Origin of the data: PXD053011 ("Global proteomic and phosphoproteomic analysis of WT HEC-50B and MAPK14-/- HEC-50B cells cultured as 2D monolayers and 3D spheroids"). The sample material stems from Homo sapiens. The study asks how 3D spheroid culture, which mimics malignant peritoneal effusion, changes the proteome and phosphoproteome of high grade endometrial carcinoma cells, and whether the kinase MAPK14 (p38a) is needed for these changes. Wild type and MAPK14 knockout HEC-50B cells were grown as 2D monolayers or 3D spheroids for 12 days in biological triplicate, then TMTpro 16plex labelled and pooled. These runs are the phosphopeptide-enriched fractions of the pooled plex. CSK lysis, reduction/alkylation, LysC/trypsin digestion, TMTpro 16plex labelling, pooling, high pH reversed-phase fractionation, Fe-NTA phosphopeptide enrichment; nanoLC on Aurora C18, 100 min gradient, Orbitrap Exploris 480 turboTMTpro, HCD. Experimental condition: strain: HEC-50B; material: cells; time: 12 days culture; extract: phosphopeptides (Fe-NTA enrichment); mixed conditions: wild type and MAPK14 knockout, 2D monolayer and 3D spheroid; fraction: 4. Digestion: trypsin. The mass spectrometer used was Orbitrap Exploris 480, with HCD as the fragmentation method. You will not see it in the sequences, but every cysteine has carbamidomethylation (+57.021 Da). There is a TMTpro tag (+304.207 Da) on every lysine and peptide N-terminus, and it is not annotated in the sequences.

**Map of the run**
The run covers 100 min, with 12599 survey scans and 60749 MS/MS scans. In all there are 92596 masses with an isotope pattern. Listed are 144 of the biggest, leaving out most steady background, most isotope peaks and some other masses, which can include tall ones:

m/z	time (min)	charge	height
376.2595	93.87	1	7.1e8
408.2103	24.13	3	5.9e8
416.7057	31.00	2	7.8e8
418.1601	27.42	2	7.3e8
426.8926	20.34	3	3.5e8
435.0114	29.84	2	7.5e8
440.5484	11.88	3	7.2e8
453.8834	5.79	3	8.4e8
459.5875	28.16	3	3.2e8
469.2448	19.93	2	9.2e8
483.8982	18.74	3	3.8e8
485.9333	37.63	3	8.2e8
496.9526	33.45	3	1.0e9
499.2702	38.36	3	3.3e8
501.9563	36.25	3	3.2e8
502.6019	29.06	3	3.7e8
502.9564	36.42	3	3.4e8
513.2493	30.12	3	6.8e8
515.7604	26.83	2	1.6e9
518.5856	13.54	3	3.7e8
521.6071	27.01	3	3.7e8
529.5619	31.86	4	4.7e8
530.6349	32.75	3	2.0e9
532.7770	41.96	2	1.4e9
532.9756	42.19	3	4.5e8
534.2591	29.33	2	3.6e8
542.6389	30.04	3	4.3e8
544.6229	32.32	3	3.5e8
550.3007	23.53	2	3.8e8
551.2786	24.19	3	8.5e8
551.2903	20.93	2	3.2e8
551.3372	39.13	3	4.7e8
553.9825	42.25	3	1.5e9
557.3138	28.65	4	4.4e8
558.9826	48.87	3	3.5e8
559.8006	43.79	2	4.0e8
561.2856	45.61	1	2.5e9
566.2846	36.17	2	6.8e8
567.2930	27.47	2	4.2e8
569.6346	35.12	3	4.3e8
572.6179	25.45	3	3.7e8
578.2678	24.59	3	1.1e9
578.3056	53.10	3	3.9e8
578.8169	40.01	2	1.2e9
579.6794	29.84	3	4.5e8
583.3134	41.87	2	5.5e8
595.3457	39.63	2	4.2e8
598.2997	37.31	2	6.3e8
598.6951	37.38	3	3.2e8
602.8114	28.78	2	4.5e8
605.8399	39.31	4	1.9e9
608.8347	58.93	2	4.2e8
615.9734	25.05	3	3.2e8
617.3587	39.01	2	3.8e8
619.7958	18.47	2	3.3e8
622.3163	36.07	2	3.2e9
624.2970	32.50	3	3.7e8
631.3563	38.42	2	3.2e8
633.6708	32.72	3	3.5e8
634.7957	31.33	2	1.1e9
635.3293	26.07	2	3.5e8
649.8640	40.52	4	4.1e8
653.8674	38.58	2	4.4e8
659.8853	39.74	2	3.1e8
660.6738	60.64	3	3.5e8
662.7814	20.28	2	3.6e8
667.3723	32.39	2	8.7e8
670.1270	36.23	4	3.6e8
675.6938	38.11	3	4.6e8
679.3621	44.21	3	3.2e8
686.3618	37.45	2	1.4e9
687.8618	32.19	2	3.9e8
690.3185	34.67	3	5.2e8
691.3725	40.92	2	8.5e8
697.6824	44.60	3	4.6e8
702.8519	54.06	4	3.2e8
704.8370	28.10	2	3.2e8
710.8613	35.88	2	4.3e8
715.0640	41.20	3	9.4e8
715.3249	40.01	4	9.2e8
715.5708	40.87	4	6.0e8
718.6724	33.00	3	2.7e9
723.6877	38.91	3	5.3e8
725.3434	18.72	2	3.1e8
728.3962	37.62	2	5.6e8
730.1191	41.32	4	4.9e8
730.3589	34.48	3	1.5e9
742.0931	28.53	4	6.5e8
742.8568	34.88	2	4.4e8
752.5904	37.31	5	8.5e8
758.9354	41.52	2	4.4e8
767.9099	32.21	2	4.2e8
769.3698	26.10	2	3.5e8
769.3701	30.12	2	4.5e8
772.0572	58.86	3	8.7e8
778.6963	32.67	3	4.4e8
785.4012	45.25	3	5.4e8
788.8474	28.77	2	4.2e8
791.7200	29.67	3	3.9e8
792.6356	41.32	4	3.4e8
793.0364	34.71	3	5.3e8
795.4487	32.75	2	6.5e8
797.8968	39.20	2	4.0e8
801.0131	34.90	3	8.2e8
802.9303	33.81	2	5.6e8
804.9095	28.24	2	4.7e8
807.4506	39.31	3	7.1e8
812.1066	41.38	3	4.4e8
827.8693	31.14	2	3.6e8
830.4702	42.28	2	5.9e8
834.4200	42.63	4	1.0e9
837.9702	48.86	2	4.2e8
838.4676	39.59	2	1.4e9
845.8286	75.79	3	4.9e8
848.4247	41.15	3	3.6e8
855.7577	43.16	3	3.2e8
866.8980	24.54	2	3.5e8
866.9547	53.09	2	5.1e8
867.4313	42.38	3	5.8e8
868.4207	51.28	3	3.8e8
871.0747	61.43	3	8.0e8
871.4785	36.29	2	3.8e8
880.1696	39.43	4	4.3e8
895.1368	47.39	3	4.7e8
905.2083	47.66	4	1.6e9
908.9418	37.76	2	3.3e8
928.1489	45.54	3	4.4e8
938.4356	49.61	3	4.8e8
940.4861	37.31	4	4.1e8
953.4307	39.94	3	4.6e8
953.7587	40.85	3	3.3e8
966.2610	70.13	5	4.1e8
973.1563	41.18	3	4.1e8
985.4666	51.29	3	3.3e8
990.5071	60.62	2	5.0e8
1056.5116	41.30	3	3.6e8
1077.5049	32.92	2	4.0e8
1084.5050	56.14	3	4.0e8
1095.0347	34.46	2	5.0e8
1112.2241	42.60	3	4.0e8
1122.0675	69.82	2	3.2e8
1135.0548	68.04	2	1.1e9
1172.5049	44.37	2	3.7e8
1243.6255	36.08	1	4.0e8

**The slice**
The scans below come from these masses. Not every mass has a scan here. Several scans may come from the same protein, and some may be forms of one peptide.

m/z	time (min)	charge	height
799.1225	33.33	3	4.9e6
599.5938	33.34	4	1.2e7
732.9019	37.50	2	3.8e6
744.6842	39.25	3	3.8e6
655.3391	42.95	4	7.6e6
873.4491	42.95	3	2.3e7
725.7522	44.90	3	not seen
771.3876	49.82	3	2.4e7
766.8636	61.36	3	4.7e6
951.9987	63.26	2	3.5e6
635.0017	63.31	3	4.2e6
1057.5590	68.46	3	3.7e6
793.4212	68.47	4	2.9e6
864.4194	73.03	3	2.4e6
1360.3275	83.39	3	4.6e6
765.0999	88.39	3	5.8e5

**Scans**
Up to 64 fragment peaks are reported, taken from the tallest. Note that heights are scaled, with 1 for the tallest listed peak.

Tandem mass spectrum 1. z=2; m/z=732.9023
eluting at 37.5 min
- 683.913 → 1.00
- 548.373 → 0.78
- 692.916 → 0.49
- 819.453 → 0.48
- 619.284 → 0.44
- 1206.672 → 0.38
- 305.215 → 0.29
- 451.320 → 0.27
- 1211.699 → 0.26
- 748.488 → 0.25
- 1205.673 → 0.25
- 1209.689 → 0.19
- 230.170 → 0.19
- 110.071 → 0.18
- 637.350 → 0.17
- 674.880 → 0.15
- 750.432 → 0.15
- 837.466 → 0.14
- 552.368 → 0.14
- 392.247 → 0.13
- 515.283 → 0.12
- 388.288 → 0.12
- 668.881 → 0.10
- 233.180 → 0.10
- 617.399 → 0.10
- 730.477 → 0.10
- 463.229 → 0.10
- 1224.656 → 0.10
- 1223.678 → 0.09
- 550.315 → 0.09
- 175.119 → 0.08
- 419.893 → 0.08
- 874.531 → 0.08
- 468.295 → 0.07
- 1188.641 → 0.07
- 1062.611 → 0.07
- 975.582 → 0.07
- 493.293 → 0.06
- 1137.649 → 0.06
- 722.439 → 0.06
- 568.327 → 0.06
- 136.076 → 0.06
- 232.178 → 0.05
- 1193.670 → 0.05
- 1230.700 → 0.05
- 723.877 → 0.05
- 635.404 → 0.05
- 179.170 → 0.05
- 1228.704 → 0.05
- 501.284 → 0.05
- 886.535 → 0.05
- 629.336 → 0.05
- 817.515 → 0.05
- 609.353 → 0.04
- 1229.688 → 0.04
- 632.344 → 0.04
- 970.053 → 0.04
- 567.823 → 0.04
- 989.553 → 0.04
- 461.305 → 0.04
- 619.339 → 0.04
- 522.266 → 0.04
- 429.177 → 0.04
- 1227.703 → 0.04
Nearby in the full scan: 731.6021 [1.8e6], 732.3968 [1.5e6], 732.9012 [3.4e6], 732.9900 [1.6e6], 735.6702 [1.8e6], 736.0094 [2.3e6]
Candidates: {"STGSLS(ph)PK": "98%"}
From: Epidermal growth factor receptor substrate 15-like 1 (EPS15L1, Q9UBC2)
Annotation: 451.320: y(1)+, 548.373: y(2)+, 392.247: b(1)+, 493.293: b(2)+, 550.315: b(3)+, 637.350: b(4)+, 750.432: b(5)+, 617.399: y(3)-H3PO4+, 730.477: y(4)-H3PO4+, 817.515: y(5)-H3PO4+, 874.531: y(6)-H3PO4+, 975.582: y(7)-H3PO4+, 619.339: b(4)-H2O+, 819.453: b(6)-H3PO4+, 609.353: a(4)+, 722.439: a(5)+, 683.913: p-H3PO4++, 305.215: whole tag

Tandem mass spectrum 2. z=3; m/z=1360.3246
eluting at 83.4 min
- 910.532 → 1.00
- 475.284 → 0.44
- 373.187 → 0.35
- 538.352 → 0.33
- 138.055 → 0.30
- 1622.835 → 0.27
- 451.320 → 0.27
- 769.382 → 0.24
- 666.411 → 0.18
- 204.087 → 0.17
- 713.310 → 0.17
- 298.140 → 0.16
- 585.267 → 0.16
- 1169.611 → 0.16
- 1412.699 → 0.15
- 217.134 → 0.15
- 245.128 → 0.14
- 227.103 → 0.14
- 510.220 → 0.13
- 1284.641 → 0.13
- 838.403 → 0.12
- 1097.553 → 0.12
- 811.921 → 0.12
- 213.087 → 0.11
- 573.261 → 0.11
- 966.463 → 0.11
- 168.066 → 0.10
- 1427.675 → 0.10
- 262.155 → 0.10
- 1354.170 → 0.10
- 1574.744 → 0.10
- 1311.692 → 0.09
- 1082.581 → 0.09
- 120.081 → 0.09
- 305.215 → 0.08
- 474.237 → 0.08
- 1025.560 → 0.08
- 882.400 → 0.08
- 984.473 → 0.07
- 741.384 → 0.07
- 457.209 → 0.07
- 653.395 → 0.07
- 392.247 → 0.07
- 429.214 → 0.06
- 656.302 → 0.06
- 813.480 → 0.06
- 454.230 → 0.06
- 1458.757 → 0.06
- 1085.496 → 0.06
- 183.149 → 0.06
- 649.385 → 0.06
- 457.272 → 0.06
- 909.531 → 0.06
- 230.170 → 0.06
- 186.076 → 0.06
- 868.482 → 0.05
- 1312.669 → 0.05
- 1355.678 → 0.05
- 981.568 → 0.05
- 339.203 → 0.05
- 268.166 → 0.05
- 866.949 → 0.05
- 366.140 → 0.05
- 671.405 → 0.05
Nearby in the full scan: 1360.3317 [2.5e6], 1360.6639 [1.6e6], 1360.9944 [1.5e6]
Candidates: {"ST(ph)PVSQLGSADFPEAPDPFQPLGADSGDPFQSK picked at isotope +1": "90%", "ST(ph)PVSQLGSADFPEAPDPFQ(deam)PLGADSGDPFQSK": "5%"}
Deamidation and a 13C precursor both add about 1 Da.
From: Epidermal growth factor receptor substrate 15-like 1 (EPS15L1, Q9UBC2)
Annotation for the leading candidate: 451.320: y(1)+, 538.352: y(2)+, 666.411: y(3)+, 813.480: y(4)+, 910.532: y(5)+, 1025.560: y(6)+, 1082.581: y(7)+, 1169.611: y(8)+, 1284.641: y(9)+, 1355.678: y(10)+, 1412.699: y(11)+, 1622.835: y(13)+, 811.921: y(13)++, 392.247: b(1)+, 573.261: b(2)+, 769.382: b(4)+, 984.473: b(6)+, 1097.553: b(7)+, 1427.675: b(11)+, 1574.744: b(12)+, 649.385: y(3)-NH3+, 866.949: y(14)-H2O++, 475.284: b(2)-H3PO4+, 671.405: b(4)-H3PO4+, 838.403: b(5)-H2O+, 966.463: b(6)-H2O+, 741.384: a(4)+, 213.087: internal PD, 217.134: internal FP-CO, 227.103: internal PE, 245.128: internal FP, 268.166: internal PLG, 298.140: internal PEA, 339.203: internal QPL, 373.187: internal PFQ, 454.230: internal PLGAD, 457.209: internal PDPF, 510.220: internal PEAPD, 585.267: internal PDPFQ, 120.081: Imm-F, 305.215: whole tag

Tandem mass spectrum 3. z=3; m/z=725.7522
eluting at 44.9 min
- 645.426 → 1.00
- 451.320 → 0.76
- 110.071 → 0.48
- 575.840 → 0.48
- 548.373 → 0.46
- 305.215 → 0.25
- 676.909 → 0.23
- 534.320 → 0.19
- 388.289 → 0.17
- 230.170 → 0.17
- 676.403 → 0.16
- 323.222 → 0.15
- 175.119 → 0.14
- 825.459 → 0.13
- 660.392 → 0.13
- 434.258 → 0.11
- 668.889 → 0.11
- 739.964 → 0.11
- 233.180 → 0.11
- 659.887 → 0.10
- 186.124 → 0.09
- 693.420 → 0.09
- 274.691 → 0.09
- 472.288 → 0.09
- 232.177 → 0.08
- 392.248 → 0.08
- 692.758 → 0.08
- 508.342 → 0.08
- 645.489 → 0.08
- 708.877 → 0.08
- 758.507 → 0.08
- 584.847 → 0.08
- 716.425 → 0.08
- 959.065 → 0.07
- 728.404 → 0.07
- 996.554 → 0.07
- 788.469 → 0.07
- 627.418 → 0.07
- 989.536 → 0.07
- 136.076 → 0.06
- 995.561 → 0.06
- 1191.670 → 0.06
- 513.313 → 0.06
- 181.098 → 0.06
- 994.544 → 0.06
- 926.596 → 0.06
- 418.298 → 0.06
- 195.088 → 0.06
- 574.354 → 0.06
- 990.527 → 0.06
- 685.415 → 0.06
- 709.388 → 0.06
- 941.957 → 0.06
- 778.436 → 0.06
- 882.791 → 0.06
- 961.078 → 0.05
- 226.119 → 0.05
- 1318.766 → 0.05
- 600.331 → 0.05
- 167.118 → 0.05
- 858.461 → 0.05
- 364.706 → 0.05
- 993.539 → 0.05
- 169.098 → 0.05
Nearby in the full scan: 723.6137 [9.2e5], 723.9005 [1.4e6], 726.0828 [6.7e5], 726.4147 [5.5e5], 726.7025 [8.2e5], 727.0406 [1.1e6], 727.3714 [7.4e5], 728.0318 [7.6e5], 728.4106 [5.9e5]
Candidates: {"SKQDT(ph)PALPPK picked at isotope +1": "99%"}
From: Epidermal growth factor receptor substrate 15-like 1 (EPS15L1, Q9UBC2)
Annotation: 451.320: y(1)+, 548.373: y(2)+, 274.691: y(2)++, 645.426: y(3)+, 323.222: y(3)++, 758.507: y(4)+, 926.596: y(6)+, 392.248: b(1)+, 534.320: b(4)++, 708.877: b(7)++, 627.418: y(3)-H2O+, 575.840: b(5)-H3PO4++, 1318.766: b(7)-H3PO4+, 659.887: b(7)-H3PO4++, 716.425: b(8)-H3PO4++, 692.758: p-H3PO4+++, 169.098: internal PA, 305.215: whole tag, 660.392: b(7)-H3PO4++ iso1

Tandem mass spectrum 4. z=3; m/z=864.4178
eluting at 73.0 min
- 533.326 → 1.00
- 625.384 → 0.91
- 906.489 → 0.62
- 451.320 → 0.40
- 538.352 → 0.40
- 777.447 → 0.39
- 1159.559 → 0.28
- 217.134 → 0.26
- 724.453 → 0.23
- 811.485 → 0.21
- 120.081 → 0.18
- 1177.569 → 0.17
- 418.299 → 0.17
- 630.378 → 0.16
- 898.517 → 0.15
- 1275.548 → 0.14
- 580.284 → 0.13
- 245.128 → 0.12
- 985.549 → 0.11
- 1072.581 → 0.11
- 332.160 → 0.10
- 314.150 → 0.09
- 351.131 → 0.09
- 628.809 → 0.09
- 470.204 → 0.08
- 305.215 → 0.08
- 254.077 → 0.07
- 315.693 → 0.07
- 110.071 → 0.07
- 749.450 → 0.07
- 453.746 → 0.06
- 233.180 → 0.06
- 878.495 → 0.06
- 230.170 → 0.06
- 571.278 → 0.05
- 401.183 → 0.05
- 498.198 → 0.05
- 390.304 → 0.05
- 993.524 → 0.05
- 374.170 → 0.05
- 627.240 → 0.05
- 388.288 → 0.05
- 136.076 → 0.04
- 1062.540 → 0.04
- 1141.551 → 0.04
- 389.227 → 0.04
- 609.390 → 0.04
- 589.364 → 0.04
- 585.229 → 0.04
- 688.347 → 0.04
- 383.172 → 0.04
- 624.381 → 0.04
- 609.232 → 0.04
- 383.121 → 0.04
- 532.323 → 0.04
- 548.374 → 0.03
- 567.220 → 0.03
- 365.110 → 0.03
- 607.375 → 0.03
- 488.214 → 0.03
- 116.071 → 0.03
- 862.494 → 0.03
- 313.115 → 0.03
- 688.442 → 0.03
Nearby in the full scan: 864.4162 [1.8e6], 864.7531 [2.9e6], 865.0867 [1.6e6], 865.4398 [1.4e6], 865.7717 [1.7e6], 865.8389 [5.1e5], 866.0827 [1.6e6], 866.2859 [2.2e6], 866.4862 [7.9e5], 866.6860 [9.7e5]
Candidates: {"LDPFESS(ph)DPFSSSSVSSK": "95%"}
From: Epidermal growth factor receptor substrate 15-like 1 (EPS15L1, Q9UBC2)
Annotation: 451.320: y(1)+, 538.352: y(2)+, 625.384: y(3)+, 724.453: y(4)+, 811.485: y(5)+, 898.517: y(6)+, 985.549: y(7)+, 1072.581: y(8)+, 418.299: b(1)+, 533.326: b(2)+, 630.378: b(3)+, 777.447: b(4)+, 906.489: b(5)+, 993.524: b(6)+, 1275.548: b(8)+, 607.375: y(3)-H2O+, 1062.540: b(7)-H3PO4+, 1177.569: b(8)-H3PO4+, 390.304: a(1)+, 749.450: a(4)+, 878.495: a(5)+, 217.134: internal PF-CO, 245.128: internal PF, 314.150: internal PFS-H2O, 332.160: internal PFS, 374.170: internal PFE, 120.081: Imm-F, 305.215: whole tag

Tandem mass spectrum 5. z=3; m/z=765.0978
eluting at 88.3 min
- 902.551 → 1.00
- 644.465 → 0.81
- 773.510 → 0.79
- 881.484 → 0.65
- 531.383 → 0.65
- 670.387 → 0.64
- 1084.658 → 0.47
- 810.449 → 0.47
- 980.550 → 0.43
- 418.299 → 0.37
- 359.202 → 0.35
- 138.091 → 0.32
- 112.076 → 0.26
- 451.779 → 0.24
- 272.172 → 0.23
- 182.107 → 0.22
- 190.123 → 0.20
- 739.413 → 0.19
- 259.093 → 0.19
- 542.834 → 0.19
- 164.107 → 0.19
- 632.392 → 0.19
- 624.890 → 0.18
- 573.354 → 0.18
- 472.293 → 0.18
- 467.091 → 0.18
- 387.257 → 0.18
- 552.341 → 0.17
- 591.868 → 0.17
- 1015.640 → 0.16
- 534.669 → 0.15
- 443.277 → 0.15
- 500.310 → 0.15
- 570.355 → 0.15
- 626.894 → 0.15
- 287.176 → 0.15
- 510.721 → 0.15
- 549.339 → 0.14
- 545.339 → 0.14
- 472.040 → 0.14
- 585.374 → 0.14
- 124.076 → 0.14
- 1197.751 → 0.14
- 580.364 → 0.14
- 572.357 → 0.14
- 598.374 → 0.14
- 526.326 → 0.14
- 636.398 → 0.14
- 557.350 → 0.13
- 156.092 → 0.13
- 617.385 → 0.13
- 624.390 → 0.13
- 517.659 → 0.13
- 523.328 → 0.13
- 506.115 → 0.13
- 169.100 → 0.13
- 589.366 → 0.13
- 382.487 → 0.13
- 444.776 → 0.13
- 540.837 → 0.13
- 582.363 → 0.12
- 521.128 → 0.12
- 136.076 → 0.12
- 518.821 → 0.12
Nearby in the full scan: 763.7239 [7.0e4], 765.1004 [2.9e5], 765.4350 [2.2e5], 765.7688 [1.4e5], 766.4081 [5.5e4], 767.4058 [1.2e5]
Candidates: {"IIIEELSLVAAS(ph)PTLSPR": "99%"}
From: Serine/threonine-protein kinase N2 (PKN2, Q16513)
Annotation: 272.172: y(2)+, 359.202: y(3)+, 472.293: y(4)+, 287.176: y(5)++, 670.387: y(6)+, 418.299: b(1)+, 531.383: b(2)+, 644.465: b(3)+, 773.510: b(4)+, 902.551: b(5)+, 1015.640: b(6)+, 739.413: y(7)-H3PO4+, 810.449: y(8)-H3PO4+, 881.484: y(9)-H3PO4+, 980.550: y(10)-H3PO4+, 1084.658: b(7)-H2O+, 1197.751: b(8)-H2O+, 259.093: internal EE

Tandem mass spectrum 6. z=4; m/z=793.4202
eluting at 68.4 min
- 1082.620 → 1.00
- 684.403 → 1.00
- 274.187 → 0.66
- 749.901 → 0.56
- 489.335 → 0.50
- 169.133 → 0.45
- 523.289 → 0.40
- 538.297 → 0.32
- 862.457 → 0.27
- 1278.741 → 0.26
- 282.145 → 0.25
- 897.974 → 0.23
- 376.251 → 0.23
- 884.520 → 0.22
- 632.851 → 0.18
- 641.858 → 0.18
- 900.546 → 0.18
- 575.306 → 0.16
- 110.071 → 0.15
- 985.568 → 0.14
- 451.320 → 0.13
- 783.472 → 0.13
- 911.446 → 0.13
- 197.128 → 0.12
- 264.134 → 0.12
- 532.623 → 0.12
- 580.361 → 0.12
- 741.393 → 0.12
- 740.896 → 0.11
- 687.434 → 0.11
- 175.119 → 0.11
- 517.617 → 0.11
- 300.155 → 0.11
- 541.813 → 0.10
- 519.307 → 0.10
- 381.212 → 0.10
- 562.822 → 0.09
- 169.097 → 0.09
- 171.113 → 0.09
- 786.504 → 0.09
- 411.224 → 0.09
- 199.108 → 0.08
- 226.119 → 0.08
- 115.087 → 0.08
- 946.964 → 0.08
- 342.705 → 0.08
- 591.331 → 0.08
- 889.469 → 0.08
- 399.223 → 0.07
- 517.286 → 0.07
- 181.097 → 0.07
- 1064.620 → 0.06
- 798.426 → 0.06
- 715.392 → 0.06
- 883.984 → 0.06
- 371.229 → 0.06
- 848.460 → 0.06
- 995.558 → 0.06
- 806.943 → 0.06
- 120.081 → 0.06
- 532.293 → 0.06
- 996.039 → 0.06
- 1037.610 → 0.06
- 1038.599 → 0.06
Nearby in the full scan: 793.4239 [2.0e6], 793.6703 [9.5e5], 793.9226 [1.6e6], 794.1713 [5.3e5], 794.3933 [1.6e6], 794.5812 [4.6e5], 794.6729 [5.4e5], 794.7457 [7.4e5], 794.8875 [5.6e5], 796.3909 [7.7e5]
Candidates: {"AIPTVNHSGTFS(ph)PQAPVPTTVPVVDVR": "95%"}
From: Serine/threonine-protein kinase N2 (PKN2, Q16513)
Annotation: 175.119: y(1)+, 274.187: y(2)+, 684.403: y(6)+, 342.705: y(6)++, 783.472: y(7)+, 884.520: y(8)+, 985.568: y(9)+, 1082.620: y(10)+, 541.813: y(10)++, 1278.741: y(12)+, 376.251: b(1)+, 489.335: b(2)+, 687.434: b(4)+, 786.504: b(5)+, 900.546: b(6)+, 1037.610: b(7)+, 519.307: b(7)++, 562.822: b(8)++, 591.331: b(9)++, 641.858: b(10)++, 715.392: b(11)++, 911.446: b(14)++, 946.964: b(15)++, 632.851: b(10)-H2O++, 749.901: b(12)-H3PO4++, 798.426: b(13)-H3PO4++, 862.457: b(14)-H3PO4++, 897.974: b(15)-H3PO4++, 996.039: b(17)-H3PO4++, 169.097: internal AP, 169.133: internal PV-CO, 171.113: internal PT-CO, 181.097: internal PT-H2O, 197.128: internal PV, 199.108: internal PT, 226.119: internal PQ, 282.145: internal PTT-H2O, 300.155: internal PTT, 399.223: internal VPTT, 411.224: internal PVVD, 110.071: Imm-H, 120.081: Imm-F

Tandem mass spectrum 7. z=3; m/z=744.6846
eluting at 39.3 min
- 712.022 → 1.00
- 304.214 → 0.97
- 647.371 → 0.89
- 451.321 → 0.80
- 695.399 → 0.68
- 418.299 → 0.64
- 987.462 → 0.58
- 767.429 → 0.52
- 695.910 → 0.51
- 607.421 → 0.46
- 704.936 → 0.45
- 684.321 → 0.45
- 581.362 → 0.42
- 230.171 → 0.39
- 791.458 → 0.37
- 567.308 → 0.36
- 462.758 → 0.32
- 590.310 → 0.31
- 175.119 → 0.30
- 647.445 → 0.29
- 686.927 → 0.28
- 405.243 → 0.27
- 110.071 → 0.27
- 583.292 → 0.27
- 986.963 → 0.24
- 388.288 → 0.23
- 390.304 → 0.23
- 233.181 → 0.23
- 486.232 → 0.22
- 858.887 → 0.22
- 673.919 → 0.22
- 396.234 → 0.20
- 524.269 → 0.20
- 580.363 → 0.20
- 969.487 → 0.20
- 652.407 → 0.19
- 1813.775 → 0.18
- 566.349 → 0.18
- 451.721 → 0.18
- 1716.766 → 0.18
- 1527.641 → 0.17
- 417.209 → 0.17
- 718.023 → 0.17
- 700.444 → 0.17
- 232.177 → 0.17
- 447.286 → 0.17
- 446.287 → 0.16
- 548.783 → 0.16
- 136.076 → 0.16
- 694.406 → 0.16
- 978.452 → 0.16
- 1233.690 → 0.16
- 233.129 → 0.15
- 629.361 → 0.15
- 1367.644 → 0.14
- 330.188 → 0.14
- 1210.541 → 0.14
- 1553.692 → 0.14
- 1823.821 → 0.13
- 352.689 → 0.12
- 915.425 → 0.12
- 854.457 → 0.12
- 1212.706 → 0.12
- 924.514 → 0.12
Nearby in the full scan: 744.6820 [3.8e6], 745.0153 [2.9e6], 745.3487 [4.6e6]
Candidates: {"LYADSDS(ph)GDDSDKR": "98%"}
From: Kinesin-like protein KIF1C (KIF1C, O43896)
Annotation: 175.119: y(1)+, 607.421: y(2)+, 304.214: y(2)++, 405.243: y(4)++, 924.514: y(5)+, 462.758: y(5)++, 548.783: y(7)++, 418.299: b(1)+, 581.362: b(2)+, 767.429: b(4)+, 854.457: b(5)+, 969.487: b(6)+, 396.234: y(4)-H2O++, 583.292: y(8)-H3PO4++, 1367.644: y(10)-H3PO4+, 684.321: y(10)-H3PO4++, 1553.692: y(12)-H3PO4+, 1716.766: y(13)-H3PO4+, 858.887: y(13)-H3PO4++, 1527.641: b(12)-H3PO4+, 390.304: a(1)+, 712.022: p-H3PO4+++, 136.076: Imm-Y

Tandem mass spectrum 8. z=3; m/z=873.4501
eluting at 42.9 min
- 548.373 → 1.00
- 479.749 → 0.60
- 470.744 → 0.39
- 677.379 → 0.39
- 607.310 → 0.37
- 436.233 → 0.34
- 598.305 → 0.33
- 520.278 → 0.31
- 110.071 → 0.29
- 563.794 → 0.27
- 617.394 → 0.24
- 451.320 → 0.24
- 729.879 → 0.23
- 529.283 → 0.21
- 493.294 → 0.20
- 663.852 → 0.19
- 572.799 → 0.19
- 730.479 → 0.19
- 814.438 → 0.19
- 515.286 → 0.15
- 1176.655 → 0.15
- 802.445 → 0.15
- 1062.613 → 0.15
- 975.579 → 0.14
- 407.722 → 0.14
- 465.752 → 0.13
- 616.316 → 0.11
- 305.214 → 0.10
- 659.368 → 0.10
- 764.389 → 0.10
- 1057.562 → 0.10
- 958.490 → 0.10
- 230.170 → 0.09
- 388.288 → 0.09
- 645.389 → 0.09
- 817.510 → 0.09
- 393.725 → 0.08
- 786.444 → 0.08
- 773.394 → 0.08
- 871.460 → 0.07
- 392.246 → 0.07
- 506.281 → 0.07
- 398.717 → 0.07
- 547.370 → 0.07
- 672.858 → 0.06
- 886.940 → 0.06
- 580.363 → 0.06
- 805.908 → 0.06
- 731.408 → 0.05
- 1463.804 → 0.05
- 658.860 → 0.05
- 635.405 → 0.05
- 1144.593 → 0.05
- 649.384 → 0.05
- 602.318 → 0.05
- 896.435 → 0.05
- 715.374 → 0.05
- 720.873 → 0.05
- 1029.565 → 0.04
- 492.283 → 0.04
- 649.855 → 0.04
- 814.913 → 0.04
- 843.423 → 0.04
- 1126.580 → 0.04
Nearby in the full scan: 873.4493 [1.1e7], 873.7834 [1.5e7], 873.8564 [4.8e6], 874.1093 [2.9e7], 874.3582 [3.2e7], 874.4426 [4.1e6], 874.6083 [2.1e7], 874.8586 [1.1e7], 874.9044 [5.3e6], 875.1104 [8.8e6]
Relative to scan 1, the neutral mass is about 1153.54 Da heavier. The peaks in common include that scan's b(1)+, b(2)+, y(1)+ and y(2)+.
Candidates: {"STPSHGSVSSLNSTGSLS(ph)PK": "90%", "STPSHGSVSSLNSTGS(ph)LSPK": "5%"}
The doubt is over which residue is modified.
From: Epidermal growth factor receptor substrate 15-like 1 (EPS15L1, Q9UBC2)
Annotation for the leading candidate: 451.320: y(1)+, 548.373: y(2)+, 715.374: y(3)+, 392.246: b(1)+, 493.294: b(2)+, 677.379: b(4)+, 814.438: b(5)+, 407.722: b(5)++, 871.460: b(6)+, 436.233: b(6)++, 958.490: b(7)+, 479.749: b(7)++, 1057.562: b(8)+, 529.283: b(8)++, 1144.593: b(9)+, 572.799: b(9)++, 616.316: b(10)++, 672.858: b(11)++, 729.879: b(12)++, 773.394: b(13)++, 617.394: y(3)-H3PO4+, 730.479: y(4)-H3PO4+, 817.510: y(5)-H3PO4+, 975.579: y(7)-H3PO4+, 1062.613: y(8)-H3PO4+, 1176.655: y(9)-H3PO4+, 1463.804: y(12)-H3PO4+, 659.368: b(4)-H2O+, 398.717: b(5)-H2O++, 470.744: b(7)-H2O++, 520.278: b(8)-H2O++, 1126.580: b(9)-H2O+, 563.794: b(9)-H2O++, 607.310: b(10)-H2O++, 663.852: b(11)-H2O++, 720.873: b(12)-H2O++, 764.389: b(13)-H2O++, 814.913: b(14)-H2O++, 843.423: b(15)-H2O++, 886.940: b(16)-H2O++, 649.384: a(4)+, 786.444: a(5)+, 1029.565: a(8)+, 110.071: Imm-H, 305.214: whole tag

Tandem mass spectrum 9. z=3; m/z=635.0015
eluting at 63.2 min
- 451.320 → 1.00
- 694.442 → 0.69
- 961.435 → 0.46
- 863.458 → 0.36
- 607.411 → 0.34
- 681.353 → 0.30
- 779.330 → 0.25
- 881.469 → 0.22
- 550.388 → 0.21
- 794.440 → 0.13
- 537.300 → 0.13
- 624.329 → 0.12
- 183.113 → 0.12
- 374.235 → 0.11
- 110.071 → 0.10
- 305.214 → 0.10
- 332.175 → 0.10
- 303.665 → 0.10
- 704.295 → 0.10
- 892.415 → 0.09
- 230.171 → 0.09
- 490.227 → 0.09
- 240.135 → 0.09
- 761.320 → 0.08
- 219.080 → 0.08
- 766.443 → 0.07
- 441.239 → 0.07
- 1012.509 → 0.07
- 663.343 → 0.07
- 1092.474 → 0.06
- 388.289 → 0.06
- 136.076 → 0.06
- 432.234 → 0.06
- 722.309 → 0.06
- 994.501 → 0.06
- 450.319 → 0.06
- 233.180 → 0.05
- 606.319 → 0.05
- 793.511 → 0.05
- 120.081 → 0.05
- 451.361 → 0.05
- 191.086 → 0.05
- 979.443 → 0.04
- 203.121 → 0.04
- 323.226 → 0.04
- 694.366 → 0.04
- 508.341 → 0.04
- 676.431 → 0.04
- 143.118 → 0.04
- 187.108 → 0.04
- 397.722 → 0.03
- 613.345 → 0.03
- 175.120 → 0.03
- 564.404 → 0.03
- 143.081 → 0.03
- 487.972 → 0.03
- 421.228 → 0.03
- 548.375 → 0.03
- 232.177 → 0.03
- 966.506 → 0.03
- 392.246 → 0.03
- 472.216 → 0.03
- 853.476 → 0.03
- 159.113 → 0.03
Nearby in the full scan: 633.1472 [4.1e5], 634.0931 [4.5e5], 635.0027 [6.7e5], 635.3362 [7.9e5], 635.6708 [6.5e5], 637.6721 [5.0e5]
Candidates: {"S(ph)YSGLSMVSGVK": "95%"}
From: Spastin (SPAST, Q9UBP0)
Annotation: 451.320: y(1)+, 550.388: y(2)+, 607.411: y(3)+, 694.442: y(4)+, 793.511: y(5)+, 472.216: b(1)+, 722.309: b(3)+, 779.330: b(4)+, 892.415: b(5)+, 979.443: b(6)+, 676.431: y(4)-H2O+, 537.300: b(2)-H3PO4+, 624.329: b(3)-H3PO4+, 704.295: b(3)-H2O+, 681.353: b(4)-H3PO4+, 761.320: b(4)-H2O+, 794.440: b(5)-H3PO4+, 881.469: b(6)-H3PO4+, 961.435: b(6)-H2O+, 1012.509: b(7)-H3PO4+, 1092.474: b(7)-H2O+, 159.113: internal VS-CO, 187.108: internal VS, 191.086: internal SM-CO, 219.080: internal SM, 136.076: Imm-Y, 305.214: whole tag

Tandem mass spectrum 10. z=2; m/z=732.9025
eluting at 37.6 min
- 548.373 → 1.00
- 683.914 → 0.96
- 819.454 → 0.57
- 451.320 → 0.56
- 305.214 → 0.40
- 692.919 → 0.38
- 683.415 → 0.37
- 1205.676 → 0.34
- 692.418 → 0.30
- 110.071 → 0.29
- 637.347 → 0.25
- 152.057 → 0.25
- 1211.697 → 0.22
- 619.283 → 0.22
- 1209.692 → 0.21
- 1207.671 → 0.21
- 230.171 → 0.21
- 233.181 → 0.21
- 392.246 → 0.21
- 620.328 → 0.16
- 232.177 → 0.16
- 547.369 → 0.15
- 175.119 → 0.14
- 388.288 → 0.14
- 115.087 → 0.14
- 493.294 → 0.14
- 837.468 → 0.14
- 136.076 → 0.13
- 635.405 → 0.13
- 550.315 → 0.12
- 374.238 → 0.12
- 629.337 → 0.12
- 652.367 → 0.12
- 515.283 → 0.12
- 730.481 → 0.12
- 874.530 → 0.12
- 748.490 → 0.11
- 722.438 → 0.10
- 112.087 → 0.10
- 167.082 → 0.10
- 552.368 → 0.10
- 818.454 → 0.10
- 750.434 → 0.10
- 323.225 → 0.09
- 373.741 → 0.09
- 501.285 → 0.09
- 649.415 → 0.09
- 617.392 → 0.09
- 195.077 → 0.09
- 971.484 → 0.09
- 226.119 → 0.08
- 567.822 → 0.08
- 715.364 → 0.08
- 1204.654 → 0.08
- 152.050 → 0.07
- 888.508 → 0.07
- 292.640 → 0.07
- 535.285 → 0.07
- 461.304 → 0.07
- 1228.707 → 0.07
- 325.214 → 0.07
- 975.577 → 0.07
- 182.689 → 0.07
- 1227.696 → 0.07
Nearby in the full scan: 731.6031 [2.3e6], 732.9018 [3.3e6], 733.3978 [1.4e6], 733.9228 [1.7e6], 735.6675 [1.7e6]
The same precursor as scan 1 and at about the same time. Recurring here: scan 1's b(1)+, b(2)+, b(3)+, b(4)+, b(5)+, y(1)+ and y(2)+.
Candidates: {"STGSLS(ph)PK": "99%"}
From: Epidermal growth factor receptor substrate 15-like 1 (EPS15L1, Q9UBC2)
Annotation: 451.320: y(1)+, 548.373: y(2)+, 715.364: y(3)+, 392.246: b(1)+, 493.294: b(2)+, 550.315: b(3)+, 637.347: b(4)+, 750.434: b(5)+, 617.392: y(3)-H3PO4+, 730.481: y(4)-H3PO4+, 874.530: y(6)-H3PO4+, 975.577: y(7)-H3PO4+, 819.454: b(6)-H3PO4+, 722.438: a(5)+, 683.914: p-H3PO4++, 305.214: whole tag

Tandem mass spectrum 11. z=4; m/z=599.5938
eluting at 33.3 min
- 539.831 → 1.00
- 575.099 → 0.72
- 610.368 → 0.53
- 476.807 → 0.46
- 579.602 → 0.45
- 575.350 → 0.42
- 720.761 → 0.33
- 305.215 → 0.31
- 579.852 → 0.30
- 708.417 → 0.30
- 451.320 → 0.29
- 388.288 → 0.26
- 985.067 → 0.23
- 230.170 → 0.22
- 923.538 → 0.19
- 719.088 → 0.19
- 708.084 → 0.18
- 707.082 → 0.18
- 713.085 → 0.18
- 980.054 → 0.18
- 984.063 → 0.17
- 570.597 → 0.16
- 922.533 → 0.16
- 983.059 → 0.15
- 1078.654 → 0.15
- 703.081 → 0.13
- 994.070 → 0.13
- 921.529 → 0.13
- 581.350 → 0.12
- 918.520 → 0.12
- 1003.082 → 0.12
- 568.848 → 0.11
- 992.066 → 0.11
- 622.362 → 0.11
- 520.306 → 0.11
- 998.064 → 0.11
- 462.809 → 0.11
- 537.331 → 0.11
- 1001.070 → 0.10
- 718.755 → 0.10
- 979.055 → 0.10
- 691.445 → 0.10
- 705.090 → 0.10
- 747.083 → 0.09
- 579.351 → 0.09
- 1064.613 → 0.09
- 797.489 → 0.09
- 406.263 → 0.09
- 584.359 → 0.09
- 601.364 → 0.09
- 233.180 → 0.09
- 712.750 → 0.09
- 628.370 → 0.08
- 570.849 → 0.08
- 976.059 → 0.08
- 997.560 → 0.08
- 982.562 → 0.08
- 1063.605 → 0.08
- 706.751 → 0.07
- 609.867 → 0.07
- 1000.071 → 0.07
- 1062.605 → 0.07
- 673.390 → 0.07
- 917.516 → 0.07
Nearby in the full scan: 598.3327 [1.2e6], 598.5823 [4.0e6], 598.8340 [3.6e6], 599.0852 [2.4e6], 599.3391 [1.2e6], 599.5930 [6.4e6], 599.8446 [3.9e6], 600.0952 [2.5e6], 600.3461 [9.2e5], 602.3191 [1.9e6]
Candidates: {"TNKPST(ph)PTTATRK": "98%"}
From: Spastin (SPAST, Q9UBP0)
Annotation: 451.320: y(1)+, 1078.654: y(7)+, 539.831: y(7)++, 406.263: b(1)+, 520.306: b(2)+, 476.807: b(3)++, 568.848: b(5)++, 691.445: y(3)-NH3+, 581.350: y(8)-H3PO4++, 673.390: y(10)-H3PO4++, 610.368: b(6)-H3PO4++, 575.099: p-H3PO4++++, 305.215: whole tag, 575.350: p-H3PO4++++ iso1

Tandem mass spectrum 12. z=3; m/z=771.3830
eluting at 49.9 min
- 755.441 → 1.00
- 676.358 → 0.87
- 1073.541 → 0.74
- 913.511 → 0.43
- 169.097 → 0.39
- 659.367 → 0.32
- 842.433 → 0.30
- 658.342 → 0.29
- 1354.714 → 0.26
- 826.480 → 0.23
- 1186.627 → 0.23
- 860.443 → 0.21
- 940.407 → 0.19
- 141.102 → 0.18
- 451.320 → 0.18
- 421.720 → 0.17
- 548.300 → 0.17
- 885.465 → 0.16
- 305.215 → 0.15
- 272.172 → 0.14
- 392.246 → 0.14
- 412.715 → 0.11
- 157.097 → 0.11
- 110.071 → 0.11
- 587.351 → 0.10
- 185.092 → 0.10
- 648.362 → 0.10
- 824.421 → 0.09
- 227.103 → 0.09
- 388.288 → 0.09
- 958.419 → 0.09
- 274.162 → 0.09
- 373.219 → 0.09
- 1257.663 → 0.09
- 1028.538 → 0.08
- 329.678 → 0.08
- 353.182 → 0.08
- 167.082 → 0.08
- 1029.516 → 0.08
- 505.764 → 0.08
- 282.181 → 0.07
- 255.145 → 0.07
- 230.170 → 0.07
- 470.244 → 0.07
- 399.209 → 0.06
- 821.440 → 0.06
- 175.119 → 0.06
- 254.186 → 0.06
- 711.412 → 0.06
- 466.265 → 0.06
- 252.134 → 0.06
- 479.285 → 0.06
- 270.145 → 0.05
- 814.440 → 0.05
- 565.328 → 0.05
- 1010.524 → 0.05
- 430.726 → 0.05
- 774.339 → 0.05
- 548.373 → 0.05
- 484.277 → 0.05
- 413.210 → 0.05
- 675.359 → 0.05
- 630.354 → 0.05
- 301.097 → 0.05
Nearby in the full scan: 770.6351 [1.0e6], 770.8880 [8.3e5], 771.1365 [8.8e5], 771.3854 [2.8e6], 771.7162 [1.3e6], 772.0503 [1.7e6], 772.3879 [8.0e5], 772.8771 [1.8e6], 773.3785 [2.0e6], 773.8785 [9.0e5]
Candidates: {"SSS(ph)QPSPAICSAPATLTPR": "90%", "SS(ph)SQPSPAICSAPATLTPR": "10%"}
The doubt is over which residue is modified.
From: Adrenocortical dysplasia protein homolog (ACD, Q96AP0)
Annotation for the leading candidate: 175.119: y(1)+, 272.172: y(2)+, 373.219: y(3)+, 587.351: y(5)+, 755.441: y(7)+, 826.480: y(8)+, 913.511: y(9)+, 1073.541: y(10)+, 1186.627: y(11)+, 1257.663: y(12)+, 1354.714: y(13)+, 392.246: b(1)+, 774.339: b(4)+, 958.419: b(6)+, 255.145: y(2)-NH3+, 548.300: b(3)-H3PO4+, 676.358: b(4)-H3PO4+, 860.443: b(6)-H3PO4+, 940.407: b(6)-H2O+, 1028.538: b(8)-H3PO4+, 141.102: internal PA-CO, 157.097: internal PS-CO, 167.082: internal PS-H2O, 169.097: internal PA, 185.092: internal PS, 252.134: internal PAT-H2O, 270.145: internal PAT, 282.181: internal PAI, 353.182: internal PSPA, 466.265: internal PSPAI, 484.277: internal PATLT, 305.215: whole tag

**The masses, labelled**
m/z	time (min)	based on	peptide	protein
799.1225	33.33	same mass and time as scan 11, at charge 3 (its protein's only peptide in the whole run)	TNKPST(ph)PTTATRK	SPAST (rests on one peptide)
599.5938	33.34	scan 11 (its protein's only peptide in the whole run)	TNKPST(ph)PTTATRK	SPAST (rests on one peptide)
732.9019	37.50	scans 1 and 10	STGSLS(ph)PK	EPS15L1
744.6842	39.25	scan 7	LYADSDS(ph)GDDSDKR	KIF1C
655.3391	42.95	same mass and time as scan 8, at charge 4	STPSHGSVSSLNSTGSLS(ph)PK (site uncertain)	EPS15L1
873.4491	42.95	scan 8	STPSHGSVSSLNSTGSLS(ph)PK (site uncertain)	EPS15L1
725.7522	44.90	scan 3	SKQDT(ph)PALPPK picked at isotope +1	EPS15L1
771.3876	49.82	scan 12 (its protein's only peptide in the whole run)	SSS(ph)QPSPAICSAPATLTPR (site uncertain)	ACD (rests on one peptide)
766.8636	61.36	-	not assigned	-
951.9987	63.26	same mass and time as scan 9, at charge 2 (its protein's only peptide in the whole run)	S(ph)YSGLSMVSGVK	SPAST (rests on one peptide)
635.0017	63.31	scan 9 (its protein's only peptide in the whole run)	S(ph)YSGLSMVSGVK	SPAST (rests on one peptide)
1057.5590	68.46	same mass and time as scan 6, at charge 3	AIPTVNHSGTFS(ph)PQAPVPTTVPVVDVR	PKN2
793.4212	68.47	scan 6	AIPTVNHSGTFS(ph)PQAPVPTTVPVVDVR	PKN2
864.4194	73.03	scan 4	LDPFESS(ph)DPFSSSSVSSK	EPS15L1
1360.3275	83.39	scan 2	ST(ph)PVSQLGSADFPEAPDPFQPLGADSGDPFQSK picked at isotope +1	EPS15L1
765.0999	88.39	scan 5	IIIEELSLVAAS(ph)PTLSPR	PKN2

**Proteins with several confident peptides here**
- Scans 1, 2, 3, 4, 8 and 10: 5 peptides of Epidermal growth factor receptor substrate 15-like 1 (EPS15L1, Q9UBC2). These scans cover residues 238-257, 702-719, 772-782 and 796-828 of its 864 residues.
- Scans 5 and 6: 2 peptides of Serine/threonine-protein kinase N2 (PKN2, Q16513). These scans cover residues 291-308 and 524-550 of its 984 residues.
- Scans 9 and 11: 2 peptides of Spastin (SPAST, Q9UBP0). These scans cover residues 268-279 and 298-310 of its 616 residues.